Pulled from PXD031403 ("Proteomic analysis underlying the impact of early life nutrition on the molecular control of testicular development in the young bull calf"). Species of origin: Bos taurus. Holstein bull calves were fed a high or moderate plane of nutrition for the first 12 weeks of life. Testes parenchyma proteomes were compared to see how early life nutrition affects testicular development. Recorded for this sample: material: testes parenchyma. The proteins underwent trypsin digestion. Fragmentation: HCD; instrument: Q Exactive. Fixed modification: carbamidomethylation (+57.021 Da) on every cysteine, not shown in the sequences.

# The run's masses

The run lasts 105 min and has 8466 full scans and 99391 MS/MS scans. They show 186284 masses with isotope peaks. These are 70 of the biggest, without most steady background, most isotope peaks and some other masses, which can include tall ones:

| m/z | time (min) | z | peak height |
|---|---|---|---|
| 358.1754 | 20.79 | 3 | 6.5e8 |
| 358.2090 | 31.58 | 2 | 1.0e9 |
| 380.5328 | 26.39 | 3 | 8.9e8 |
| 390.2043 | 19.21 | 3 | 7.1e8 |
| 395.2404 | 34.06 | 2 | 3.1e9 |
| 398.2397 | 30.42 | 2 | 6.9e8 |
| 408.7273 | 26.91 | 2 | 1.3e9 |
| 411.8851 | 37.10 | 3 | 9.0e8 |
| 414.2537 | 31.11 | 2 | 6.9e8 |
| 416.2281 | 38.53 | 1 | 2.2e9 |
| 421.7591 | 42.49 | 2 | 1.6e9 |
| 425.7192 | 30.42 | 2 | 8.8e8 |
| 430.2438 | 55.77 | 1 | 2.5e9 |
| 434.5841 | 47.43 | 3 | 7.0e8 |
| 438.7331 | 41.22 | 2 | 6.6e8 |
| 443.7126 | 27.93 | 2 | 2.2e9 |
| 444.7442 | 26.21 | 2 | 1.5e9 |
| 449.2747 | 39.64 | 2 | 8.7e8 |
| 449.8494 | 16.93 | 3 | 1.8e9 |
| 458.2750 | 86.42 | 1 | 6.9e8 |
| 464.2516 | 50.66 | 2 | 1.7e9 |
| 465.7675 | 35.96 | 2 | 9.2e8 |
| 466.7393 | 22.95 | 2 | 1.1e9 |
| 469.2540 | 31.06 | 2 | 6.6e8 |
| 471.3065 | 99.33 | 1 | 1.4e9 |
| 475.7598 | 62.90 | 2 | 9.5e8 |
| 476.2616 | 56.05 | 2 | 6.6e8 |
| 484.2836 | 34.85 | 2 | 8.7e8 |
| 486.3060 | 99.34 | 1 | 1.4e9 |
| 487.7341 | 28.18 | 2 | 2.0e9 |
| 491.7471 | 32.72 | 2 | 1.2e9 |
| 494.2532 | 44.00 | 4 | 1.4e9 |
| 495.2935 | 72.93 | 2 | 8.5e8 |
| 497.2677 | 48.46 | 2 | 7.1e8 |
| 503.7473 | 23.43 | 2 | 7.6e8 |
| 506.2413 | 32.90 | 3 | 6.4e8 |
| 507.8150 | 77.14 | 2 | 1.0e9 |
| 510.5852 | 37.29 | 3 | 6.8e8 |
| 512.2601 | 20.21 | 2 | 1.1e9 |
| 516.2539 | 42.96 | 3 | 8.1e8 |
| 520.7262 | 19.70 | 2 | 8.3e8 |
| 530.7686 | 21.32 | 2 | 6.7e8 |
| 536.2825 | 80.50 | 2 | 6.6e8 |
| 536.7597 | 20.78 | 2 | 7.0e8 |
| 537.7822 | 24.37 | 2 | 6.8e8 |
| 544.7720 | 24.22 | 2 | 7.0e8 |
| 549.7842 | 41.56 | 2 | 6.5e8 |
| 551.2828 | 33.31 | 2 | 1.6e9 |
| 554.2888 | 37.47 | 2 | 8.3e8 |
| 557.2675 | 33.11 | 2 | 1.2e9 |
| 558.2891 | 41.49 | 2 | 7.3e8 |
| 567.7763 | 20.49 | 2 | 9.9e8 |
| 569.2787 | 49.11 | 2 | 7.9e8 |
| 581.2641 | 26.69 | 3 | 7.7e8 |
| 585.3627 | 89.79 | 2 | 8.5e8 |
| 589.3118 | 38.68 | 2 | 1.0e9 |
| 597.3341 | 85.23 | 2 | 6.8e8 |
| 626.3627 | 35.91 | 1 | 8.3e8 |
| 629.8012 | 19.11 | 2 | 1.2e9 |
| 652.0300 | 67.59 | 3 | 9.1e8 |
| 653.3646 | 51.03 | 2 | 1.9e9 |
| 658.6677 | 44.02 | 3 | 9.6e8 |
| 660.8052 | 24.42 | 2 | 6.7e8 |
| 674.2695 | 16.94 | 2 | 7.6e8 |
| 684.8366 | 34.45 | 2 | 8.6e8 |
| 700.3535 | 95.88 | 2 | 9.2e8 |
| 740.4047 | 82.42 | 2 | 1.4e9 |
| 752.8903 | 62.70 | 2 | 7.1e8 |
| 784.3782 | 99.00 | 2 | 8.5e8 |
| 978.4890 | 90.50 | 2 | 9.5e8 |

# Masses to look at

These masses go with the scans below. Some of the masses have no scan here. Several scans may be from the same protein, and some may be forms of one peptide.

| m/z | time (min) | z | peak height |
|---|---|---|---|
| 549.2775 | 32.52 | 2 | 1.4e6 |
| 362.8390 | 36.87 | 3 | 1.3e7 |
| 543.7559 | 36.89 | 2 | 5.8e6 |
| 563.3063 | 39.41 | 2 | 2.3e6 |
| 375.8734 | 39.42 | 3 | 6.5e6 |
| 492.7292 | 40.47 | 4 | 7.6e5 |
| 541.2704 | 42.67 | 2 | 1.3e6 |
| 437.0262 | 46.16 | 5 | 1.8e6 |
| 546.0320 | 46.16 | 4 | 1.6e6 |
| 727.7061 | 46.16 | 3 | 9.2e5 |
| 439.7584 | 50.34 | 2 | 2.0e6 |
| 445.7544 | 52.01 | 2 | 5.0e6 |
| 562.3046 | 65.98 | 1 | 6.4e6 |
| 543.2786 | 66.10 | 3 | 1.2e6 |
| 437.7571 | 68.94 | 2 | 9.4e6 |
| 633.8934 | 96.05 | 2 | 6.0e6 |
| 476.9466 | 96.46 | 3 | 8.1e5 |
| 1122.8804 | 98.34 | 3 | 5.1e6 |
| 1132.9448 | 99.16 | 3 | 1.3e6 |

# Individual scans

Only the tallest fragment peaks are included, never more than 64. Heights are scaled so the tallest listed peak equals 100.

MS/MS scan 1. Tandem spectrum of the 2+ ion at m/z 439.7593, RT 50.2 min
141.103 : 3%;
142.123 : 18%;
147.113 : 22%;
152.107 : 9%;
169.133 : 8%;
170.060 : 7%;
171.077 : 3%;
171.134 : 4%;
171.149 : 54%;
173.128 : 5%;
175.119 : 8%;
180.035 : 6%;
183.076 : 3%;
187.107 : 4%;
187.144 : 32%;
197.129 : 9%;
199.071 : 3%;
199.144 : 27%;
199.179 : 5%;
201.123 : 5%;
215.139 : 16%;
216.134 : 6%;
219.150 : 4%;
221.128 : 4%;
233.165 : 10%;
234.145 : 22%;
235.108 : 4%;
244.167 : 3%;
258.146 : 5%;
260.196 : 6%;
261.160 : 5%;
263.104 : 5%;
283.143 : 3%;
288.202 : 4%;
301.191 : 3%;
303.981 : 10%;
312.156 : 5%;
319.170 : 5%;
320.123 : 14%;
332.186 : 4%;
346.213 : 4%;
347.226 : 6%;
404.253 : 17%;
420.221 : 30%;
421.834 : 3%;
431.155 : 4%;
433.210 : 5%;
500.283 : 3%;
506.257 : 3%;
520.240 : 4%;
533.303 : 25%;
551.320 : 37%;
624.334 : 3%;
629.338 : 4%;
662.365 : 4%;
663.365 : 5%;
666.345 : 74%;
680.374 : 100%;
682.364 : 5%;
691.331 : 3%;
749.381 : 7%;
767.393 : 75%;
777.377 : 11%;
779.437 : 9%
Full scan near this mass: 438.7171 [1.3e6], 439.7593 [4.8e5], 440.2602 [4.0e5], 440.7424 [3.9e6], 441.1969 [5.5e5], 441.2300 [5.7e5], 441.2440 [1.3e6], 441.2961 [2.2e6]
First choice: VVFLTGSR
ID confidence: 99%
Assignments:
a2 171.149
y1 175.119
b2 199.144
y3 319.170
b3 346.213
y4 420.221
y5 533.303
y6-H2O 662.365
y6 680.374
y7 779.437

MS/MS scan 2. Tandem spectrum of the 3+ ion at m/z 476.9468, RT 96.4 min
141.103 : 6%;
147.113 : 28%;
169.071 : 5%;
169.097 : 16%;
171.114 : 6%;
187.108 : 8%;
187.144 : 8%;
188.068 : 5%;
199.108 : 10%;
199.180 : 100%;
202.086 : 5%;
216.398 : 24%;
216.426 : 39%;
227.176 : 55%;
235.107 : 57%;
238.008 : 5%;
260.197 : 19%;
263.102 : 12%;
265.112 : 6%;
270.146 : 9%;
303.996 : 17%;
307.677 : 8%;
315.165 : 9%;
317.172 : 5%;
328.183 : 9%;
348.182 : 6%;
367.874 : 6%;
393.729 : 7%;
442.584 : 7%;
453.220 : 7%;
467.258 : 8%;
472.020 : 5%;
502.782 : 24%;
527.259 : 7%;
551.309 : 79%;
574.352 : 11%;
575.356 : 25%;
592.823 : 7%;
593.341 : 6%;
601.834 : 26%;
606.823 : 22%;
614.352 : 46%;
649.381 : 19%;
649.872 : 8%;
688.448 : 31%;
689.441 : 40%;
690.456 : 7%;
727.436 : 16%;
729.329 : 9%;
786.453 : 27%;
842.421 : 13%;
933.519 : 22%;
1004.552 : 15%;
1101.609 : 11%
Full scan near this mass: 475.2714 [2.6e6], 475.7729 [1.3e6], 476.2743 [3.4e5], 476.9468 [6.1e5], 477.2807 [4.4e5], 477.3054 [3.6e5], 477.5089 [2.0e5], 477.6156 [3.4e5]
First choice: LLTPAFHFEILK
ID confidence: 99%
Assignments:
int(PA-CO) 141.103
y1 147.113
int(PA) 169.097
int(TP-CO) 171.114
y3 2+ 187.144
int(TP) 199.108
a2 199.180
b2 227.176
y2 260.197
int(TPA) 270.146
y9 3+ 367.874
y6 2+ 393.729
y8 2+ 502.782
int(HFEI) 527.259
y9 2+ 551.309
y10-H2O 2+ 592.823
y10 2+ 601.834
y6 786.453
y7 933.519
y8 1004.552
y9 1101.609

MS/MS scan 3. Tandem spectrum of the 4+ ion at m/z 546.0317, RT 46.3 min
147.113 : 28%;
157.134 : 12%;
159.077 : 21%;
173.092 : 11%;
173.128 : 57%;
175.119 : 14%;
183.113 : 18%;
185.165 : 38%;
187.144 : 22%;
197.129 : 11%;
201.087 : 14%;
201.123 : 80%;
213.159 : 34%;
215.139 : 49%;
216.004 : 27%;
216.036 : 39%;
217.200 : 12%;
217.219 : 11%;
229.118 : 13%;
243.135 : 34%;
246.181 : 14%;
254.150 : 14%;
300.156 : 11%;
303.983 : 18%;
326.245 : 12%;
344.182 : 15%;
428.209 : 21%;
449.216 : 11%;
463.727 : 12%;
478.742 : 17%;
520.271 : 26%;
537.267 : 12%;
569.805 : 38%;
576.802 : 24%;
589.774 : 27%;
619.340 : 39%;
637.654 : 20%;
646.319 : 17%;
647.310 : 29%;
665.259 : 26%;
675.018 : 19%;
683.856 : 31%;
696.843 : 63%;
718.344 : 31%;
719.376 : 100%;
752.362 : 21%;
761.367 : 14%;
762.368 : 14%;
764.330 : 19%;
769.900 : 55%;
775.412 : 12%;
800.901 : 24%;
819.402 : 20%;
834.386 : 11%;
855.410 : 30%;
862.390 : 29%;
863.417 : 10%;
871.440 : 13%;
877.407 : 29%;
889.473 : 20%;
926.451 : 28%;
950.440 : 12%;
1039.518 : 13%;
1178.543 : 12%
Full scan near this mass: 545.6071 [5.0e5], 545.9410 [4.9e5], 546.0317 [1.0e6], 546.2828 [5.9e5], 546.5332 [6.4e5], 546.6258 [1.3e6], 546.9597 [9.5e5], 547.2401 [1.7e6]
First choice: SALTAHPVHDPVHMYQLHK
ID confidence: 90%
Assignments:
y1 147.113
b2 159.077
b3-H2O 254.150
y7 2+ 478.742
y9 2+ 576.802
y17 3+ 675.018
y13 2+ 800.901

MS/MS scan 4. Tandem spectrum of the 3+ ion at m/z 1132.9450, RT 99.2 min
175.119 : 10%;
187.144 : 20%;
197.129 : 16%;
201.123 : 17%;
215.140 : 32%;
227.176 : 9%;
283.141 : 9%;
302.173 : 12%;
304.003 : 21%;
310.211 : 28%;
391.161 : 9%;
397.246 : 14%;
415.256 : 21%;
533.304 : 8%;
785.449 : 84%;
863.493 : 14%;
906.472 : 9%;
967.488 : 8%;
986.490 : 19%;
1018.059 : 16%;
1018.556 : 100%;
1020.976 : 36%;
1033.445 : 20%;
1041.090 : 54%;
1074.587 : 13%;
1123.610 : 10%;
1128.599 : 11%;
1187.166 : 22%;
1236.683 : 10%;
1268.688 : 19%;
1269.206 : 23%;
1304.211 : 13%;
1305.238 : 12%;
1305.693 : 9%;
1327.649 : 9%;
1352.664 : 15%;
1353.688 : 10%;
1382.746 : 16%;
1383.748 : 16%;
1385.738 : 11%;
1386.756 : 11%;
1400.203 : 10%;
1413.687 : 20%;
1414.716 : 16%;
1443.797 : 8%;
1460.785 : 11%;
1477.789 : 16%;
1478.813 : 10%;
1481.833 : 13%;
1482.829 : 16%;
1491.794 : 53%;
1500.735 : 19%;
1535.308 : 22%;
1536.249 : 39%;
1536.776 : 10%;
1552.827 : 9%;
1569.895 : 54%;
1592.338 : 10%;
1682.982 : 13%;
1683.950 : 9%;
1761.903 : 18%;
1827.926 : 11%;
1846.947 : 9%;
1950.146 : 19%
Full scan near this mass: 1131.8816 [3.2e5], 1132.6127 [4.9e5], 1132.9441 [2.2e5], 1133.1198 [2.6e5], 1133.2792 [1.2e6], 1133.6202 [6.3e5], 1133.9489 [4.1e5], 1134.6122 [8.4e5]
First choice: LTISPDYAYGATGHPGIIPPNATLIFDVELLK
ID confidence: 90%
Assignments:
y3 2+ 187.144
b2-H2O 197.129
b2 215.140
int(PNA) 283.141
int(TIS) 302.173
b3-H2O 310.211
b4-H2O 397.246
b4 415.256
y14 2+ 785.449
y7 863.493
y23 2+ 1187.166
y24 2+ 1268.688
y25 2+ 1304.211
y26 2+ 1385.738
y28 2+ 1491.794
y29 2+ 1535.308
y14 1569.895
y15 1682.982
b18 1827.926
y18 1950.146

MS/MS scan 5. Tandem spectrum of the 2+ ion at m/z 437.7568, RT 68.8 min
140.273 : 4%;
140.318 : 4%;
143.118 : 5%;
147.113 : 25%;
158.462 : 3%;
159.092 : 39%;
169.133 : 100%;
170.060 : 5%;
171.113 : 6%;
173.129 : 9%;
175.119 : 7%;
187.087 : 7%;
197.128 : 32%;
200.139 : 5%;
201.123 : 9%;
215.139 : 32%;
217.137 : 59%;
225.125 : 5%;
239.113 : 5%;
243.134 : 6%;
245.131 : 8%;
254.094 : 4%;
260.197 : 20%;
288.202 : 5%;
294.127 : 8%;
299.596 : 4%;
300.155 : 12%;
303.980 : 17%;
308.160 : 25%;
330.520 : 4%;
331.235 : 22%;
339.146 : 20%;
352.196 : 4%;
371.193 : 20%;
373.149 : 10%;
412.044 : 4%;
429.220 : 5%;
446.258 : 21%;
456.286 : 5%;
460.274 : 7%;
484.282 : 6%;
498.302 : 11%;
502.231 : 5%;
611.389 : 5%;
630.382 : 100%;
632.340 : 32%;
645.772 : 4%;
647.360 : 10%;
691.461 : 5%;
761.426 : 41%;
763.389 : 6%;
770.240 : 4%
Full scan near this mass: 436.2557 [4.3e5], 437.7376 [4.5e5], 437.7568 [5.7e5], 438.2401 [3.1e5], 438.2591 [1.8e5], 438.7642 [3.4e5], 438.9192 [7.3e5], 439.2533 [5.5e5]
First choice: LMGLEALK
ID confidence: 99%
Assignments:
y1 147.113
a2 217.137
b2 245.131
y2 260.197
int(GLE) 300.155
y3 331.235
int(GLEA) 371.193
y4 460.274
y6 630.382
y7 761.426

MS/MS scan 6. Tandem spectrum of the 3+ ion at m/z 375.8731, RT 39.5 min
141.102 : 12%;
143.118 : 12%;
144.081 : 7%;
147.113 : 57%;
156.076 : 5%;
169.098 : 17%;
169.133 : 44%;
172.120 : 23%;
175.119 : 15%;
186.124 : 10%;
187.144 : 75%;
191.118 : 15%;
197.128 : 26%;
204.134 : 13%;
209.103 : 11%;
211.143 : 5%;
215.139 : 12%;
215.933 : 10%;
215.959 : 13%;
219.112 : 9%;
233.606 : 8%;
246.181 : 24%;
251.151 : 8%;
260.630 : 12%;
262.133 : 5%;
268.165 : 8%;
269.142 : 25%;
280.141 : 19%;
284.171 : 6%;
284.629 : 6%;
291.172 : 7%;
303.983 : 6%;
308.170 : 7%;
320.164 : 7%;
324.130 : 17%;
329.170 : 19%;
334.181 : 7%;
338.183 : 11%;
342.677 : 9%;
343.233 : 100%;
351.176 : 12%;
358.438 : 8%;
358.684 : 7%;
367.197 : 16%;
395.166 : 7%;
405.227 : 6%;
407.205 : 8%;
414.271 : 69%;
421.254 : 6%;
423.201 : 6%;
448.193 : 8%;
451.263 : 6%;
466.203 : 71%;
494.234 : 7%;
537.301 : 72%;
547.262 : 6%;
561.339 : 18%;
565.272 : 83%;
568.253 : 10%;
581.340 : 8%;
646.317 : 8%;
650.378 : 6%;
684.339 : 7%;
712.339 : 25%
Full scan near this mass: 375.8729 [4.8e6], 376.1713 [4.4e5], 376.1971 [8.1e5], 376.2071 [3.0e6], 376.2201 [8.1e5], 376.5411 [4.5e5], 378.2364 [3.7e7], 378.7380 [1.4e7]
First choice: AAHADVFAPVK
ID confidence: 99%
Assignments:
int(AP-CO) 141.102
y1 147.113
int(AP) 169.098
int(PV-CO) 169.133
y3 2+ 172.120
int(FA-CO) 191.118
int(PV) 197.128
int(AH) 209.103
int(FA) 219.112
b5 2+ 233.606
y2 246.181
b3-H2O 262.133
int(APV) 268.165
b3 280.141
int(HAD) 324.130
y3 343.233
b4 351.176
int(AHAD) 395.166
y4 414.271
int(HADV) 423.201
b5-H2O 448.193
b5 466.203
b6-H2O 547.262
y5 561.339
b6 565.272
b7 712.339

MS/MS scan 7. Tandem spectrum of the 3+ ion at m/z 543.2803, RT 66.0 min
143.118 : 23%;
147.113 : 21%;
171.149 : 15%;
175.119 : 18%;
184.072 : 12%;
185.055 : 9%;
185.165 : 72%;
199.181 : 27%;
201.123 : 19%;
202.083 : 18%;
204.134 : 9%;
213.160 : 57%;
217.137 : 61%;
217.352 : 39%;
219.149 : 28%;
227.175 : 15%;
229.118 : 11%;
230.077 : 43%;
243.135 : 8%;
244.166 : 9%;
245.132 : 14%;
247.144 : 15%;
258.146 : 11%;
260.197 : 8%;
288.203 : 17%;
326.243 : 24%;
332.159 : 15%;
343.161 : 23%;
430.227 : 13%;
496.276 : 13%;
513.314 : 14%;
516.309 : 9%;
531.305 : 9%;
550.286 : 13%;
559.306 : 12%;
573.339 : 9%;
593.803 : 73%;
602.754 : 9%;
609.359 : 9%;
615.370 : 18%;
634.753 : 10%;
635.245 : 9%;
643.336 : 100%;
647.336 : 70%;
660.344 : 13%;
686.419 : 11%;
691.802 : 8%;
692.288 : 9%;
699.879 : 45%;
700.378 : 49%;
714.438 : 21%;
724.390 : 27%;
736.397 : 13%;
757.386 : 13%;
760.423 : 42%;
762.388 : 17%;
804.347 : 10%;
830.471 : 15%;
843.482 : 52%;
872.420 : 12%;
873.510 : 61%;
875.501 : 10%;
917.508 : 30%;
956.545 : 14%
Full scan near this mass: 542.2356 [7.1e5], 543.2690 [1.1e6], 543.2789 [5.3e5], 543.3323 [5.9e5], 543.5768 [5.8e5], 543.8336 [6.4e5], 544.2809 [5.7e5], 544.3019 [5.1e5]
First choice: NDIVSARPDEWLGR
ID confidence: 99%
Assignments:
y1 175.119
a2 202.083
b2 230.077
int(VSA) 258.146
b3 343.161
y4 531.305
y9 2+ 550.286
y10 2+ 593.803
y11 2+ 643.336
y5 660.344
y12 2+ 699.879
y12 2+ iso1 700.378
y13 2+ 757.386
y7 872.420
Probable co-eluting peptide: LVLLGESAVGK (2+), giving y1 147.113, y2 204.134, b2 213.160, b3 326.243, y7 647.336, y8 760.423, y9 873.510

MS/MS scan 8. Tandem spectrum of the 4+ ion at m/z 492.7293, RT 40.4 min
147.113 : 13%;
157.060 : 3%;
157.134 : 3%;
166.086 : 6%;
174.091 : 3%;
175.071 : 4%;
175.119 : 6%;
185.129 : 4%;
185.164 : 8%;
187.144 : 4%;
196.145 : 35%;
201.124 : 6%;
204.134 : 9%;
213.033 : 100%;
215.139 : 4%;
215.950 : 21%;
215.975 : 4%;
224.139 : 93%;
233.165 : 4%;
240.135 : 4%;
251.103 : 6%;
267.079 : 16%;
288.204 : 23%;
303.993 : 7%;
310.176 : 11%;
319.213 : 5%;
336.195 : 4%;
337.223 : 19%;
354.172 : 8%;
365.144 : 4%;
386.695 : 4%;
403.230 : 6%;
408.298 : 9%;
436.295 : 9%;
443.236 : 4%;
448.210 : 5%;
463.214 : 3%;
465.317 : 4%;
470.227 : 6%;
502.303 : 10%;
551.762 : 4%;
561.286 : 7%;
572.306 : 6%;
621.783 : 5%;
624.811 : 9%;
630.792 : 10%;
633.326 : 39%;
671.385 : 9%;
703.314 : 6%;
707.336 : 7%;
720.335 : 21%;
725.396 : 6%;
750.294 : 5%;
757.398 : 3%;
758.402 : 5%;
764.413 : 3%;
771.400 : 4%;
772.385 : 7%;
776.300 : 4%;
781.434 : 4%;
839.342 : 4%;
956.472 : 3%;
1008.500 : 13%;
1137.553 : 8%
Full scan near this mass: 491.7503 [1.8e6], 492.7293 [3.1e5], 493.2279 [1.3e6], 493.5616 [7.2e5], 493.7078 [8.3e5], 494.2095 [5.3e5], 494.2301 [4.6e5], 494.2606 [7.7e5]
First choice: RGQ(deam)TCVVHYTGM(ox)LEDGK
ID confidence: 35%
Runners-up: R(cit)GQTCVVHYTGM(ox)LEDGK [10%]
Localization is not certain.
Assignments (first sequence):
y1 147.113
y2 204.134
y4 448.210
b8 2+ 470.227
b9 2+ 551.762
y5 561.286
b11-H2O 2+ 621.783
b11 2+ 630.792
b6 703.314

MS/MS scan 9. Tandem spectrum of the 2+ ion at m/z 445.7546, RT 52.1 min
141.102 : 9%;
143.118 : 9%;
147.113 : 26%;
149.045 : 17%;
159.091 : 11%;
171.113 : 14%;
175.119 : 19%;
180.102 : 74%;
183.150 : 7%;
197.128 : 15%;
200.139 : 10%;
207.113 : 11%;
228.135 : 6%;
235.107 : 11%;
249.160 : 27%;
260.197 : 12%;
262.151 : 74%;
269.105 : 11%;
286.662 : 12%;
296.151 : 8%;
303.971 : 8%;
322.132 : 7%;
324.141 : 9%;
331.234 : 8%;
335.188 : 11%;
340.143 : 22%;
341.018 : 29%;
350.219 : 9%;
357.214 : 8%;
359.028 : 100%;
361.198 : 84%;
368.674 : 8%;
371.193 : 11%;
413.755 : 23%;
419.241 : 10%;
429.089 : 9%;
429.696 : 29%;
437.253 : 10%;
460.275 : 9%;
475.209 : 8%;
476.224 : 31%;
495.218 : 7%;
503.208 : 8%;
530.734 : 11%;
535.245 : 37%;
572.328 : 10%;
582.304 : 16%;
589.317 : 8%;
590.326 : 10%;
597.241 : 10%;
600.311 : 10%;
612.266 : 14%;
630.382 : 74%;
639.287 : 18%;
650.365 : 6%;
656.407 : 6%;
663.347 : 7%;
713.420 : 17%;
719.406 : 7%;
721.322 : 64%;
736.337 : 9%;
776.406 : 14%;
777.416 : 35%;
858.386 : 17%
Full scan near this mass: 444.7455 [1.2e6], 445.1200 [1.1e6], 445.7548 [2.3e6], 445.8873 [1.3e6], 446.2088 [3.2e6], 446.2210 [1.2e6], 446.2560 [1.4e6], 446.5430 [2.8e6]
Compared with scan 5, the neutral mass is about 16.00 Da heavier. Recurring here: scan 5's y1, y2, y3, y4 and y6. Moved by the same mass: that scan's y7 to 777.416.
First choice: LM(ox)GLEALK
ID confidence: 90%
Assignments:
y1 147.113
b2-CH4SO 197.128
y2 260.197
y3 331.234
p-CH4SO 2+ 413.755
y4 460.275
y6 630.382
y7-CH4SO 713.420
y7 777.416
Probable co-eluting peptide: LVHSYPYDWR (3+), giving y1 175.119, b3 350.219, y2 361.198, b4 437.253, y3 476.224, b5 600.311, y4 639.287, y5 736.337

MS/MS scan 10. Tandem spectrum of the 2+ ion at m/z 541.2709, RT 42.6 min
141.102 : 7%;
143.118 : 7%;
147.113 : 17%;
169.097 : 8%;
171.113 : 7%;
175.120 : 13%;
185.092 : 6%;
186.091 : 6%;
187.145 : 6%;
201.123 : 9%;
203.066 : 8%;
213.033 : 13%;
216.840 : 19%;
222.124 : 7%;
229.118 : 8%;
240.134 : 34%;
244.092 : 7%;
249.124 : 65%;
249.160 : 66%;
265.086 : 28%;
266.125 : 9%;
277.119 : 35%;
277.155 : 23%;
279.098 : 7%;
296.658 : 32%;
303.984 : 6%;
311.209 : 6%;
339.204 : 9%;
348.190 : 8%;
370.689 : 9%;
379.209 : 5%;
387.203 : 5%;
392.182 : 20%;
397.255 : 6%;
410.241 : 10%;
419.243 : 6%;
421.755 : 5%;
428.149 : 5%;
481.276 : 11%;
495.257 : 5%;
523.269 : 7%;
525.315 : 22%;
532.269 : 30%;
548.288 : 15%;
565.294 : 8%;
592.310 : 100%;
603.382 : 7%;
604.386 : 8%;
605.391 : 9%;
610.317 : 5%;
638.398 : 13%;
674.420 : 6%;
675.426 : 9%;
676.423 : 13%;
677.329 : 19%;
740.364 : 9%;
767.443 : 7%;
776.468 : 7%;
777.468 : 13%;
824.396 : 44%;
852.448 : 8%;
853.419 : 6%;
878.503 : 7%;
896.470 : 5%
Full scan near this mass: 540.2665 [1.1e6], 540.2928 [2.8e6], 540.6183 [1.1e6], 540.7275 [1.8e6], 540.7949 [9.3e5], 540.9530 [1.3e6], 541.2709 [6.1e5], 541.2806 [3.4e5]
First choice: EKFEEMIR
ID confidence: 99%
Assignments:
y1 175.120
b2-H2O 240.134
b3-H2O 387.203
y3 419.243
p-H2O 2+ 532.269
y4 548.288
y5 677.329
y6 824.396

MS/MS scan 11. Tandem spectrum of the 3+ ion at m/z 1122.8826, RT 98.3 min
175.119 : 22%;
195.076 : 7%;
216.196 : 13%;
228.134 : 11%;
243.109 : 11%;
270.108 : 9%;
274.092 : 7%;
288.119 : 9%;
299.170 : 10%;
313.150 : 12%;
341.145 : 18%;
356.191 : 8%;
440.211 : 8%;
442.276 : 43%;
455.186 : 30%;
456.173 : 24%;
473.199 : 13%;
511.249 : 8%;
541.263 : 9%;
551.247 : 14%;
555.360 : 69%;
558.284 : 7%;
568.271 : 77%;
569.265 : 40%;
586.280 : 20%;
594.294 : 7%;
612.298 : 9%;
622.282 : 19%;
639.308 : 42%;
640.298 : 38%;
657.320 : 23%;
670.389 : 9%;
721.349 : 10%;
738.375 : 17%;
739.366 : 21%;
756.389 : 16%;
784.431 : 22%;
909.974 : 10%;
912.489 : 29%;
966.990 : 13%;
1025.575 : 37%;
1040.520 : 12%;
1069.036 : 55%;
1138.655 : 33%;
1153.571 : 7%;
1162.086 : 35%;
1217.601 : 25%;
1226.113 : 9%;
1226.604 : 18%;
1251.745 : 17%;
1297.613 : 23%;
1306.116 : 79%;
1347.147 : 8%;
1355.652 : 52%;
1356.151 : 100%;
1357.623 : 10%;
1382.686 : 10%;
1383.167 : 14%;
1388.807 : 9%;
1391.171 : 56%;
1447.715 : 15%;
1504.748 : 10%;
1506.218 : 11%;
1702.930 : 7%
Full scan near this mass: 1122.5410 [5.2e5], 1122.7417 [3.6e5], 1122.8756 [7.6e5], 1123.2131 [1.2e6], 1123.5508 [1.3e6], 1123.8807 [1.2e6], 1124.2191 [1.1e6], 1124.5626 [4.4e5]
First choice: ETGANLAVCQWGFDDEANHLLLQNDLPAVR
ID confidence: 99%
Assignments:
y1 175.119
int(NL) 228.134
int(QN) 243.109
b3-H2O 270.108
b3 288.119
int(ANL) 299.170
b4-H2O 341.145
int(LQN) 356.191
int(NDLP) 440.211
y4 442.276
b5-H2O 455.186
b5-NH3 456.173
b5 473.199
y5 555.360
a6 558.284
b6-H2O 568.271
b6 586.280
b7-H2O 639.308
b7-NH3 640.298
b7 657.320
y6 670.389
b8-H2O 738.375
b8-NH3 739.366
b8 756.389
y7 784.431
y8 912.489
y17 2+ 966.990
y9 1025.575
y18 2+ 1040.520
y19 2+ 1069.036
y10 1138.655
y20-NH3 2+ 1153.571
y20 2+ 1162.086
y21-NH3 2+ 1217.601
y21 2+ 1226.113
y21 2+ iso1 1226.604
y11 1251.745
y22-NH3 2+ 1297.613
y22 2+ 1306.116
y23-NH3 2+ 1347.147
y23 2+ 1355.652
y23 2+ iso1 1356.151
y12 1388.807
y24 2+ 1391.171
y25 2+ 1447.715
y26 2+ 1504.748
y15 1702.930

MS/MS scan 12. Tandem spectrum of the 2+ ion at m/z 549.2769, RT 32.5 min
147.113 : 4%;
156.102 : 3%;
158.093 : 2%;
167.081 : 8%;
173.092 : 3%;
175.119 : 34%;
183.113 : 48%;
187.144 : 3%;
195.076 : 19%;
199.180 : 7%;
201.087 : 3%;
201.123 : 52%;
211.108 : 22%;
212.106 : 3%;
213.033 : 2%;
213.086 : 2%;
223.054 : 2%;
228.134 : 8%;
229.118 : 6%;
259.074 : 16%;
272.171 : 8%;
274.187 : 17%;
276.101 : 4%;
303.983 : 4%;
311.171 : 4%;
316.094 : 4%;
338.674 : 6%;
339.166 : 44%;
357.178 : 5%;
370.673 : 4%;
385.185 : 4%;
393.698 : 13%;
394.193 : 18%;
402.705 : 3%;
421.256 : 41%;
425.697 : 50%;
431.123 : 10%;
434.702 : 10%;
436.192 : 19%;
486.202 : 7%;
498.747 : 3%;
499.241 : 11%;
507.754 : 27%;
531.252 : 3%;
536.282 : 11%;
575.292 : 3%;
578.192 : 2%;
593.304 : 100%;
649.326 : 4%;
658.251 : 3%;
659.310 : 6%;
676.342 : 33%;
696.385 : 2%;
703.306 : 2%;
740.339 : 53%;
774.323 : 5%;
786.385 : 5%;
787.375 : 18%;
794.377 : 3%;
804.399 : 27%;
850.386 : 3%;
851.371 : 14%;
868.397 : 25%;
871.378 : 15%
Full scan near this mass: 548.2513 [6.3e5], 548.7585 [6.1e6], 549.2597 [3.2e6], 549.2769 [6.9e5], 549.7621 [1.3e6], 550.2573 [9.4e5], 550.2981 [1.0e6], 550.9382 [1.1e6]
First choice: ILPDEEEPR
ID confidence: 90%
Assignments:
y1-NH3 158.093
y1 175.119
a2 199.180
y2 272.171
y7 2+ 436.192
y6 774.323
y7 871.378

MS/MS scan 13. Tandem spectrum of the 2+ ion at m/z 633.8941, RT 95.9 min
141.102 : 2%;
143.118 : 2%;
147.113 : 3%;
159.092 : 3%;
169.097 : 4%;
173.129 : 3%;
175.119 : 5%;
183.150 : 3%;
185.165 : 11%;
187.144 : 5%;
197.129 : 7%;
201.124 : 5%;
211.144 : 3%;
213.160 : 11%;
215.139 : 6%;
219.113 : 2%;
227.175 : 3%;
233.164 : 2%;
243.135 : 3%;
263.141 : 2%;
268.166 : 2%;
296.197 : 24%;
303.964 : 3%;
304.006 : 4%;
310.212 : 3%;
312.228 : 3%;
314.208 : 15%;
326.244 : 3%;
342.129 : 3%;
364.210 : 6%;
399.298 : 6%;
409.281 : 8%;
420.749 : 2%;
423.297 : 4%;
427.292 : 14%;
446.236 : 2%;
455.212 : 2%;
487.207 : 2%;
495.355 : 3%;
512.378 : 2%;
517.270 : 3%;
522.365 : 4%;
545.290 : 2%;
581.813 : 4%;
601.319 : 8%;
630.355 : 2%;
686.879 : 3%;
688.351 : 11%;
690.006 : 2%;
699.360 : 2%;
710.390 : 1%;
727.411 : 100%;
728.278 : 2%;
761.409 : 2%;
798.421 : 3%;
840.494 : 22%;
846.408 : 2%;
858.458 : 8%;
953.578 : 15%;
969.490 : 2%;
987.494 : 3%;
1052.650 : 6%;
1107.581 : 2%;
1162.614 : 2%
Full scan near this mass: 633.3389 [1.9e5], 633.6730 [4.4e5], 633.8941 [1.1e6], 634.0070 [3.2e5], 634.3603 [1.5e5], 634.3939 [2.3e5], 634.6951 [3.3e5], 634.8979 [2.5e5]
First choice: LTVLLPLAAAER
ID confidence: 99%
Assignments:
int(TV-CO) 173.129
y1 175.119
int(LP-CO) 183.150
int(VL-CO) 185.165
a2 187.144
b2-H2O 197.129
int(TV) 201.124
int(LP) 211.144
int(VL) 213.160
b2 215.139
int(LL) 227.175
b3-H2O 296.197
b3 314.208
int(VLL) 326.244
y7 2+ 364.210
a4 399.298
b4-H2O 409.281
y8 2+ 420.749
int(VLLP) 423.297
b4 427.292
y4 446.236
y5 517.270
b5-H2O 522.365
y6 630.355
y7-NH3 710.390
y7 727.411
y8 840.494
y9 953.578
y10 1052.650

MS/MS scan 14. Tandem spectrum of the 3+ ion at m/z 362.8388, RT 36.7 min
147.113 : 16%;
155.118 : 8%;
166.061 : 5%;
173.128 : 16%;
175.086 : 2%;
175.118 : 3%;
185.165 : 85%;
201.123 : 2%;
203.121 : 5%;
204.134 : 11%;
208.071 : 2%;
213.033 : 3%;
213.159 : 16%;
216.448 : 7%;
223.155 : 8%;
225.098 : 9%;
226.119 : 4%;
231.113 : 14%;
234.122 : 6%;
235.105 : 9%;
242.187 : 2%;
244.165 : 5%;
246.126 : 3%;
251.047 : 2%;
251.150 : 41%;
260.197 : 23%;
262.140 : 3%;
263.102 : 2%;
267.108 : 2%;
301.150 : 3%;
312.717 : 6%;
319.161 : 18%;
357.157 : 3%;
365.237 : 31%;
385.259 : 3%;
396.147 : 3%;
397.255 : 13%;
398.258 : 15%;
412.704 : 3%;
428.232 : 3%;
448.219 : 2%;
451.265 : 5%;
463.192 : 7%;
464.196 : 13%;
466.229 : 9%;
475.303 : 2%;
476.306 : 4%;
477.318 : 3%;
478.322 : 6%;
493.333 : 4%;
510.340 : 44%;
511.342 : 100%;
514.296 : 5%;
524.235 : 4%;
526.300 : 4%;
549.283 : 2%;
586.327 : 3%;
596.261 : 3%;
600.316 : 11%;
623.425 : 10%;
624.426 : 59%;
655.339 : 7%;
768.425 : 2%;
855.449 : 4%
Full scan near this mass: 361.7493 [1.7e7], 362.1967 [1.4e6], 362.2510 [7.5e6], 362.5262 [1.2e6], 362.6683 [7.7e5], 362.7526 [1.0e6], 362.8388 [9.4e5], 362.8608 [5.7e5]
First choice: DFSHPQMPK
ID confidence: 90%
Assignments:
y1 147.113
a2 235.105
y2 244.165
b2 263.102
y7 2+ 412.704
y5 600.316

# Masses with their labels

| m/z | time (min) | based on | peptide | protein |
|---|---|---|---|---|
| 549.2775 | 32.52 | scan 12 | ILPDEEEPR | Cytochrome P450 family 4 subfamily F member 3 (A0AAA9T2J3) |
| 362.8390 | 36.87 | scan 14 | DFSHPQMPK | CCT5 |
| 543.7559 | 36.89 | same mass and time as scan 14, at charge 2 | DFSHPQMPK | CCT5 |
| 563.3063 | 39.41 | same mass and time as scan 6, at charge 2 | AAHADVFAPVK | CHPF |
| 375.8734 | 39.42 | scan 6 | AAHADVFAPVK | CHPF |
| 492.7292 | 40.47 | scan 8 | RGQ(deam)TCVVHYTGM(ox)LEDGK (only a guess) | FKBP1A, if the peptide is right |
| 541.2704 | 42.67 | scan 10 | EKFEEMIR | CCT5 |
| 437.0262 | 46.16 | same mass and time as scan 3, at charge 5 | SALTAHPVHDPVHMYQLHK | CHPF |
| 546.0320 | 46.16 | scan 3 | SALTAHPVHDPVHMYQLHK | CHPF |
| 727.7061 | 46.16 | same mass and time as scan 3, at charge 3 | SALTAHPVHDPVHMYQLHK | CHPF |
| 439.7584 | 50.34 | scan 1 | VVFLTGSR | CHPF |
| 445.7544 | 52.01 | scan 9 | LM(ox)GLEALK | CCT5 |
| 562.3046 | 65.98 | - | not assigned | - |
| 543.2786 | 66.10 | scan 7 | NDIVSARPDEWLGR | CHPF |
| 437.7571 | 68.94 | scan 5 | LMGLEALK | CCT5 |
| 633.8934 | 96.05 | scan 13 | LTVLLPLAAAER | CHPF |
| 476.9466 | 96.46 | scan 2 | LLTPAFHFEILK | Cytochrome P450 family 4 subfamily F member 3 (A0AAA9T2J3) |
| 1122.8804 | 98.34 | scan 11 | ETGANLAVCQWGFDDEANHLLLQNDLPAVR | CCT5 |
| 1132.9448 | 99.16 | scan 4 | LTISPDYAYGATGHPGIIPPNATLIFDVELLK | FKBP1A |

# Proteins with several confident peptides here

- Scans 1, 3, 6, 7 and 13: 5 peptides of Hexosyltransferase (CHPF, E1BMM8). These scans cover residues 148-155, 268-281, 320-338, 508-519 and 557-567 of its 775 residues.
- Scans 2 and 12: 2 peptides of Cytochrome P450 family 4 subfamily F member 3 (LOC534967, A0AAA9T2J3). These scans cover residues 168-179 and 508-516 of its 540 residues.
- Scans 5, 9, 10, 11 and 14: 4 peptides of T-complex protein 1 subunit epsilon (CCT5, F1MWD3). These scans cover residues 28-35, 233-241, 283-290 and 294-323 of its 541 residues.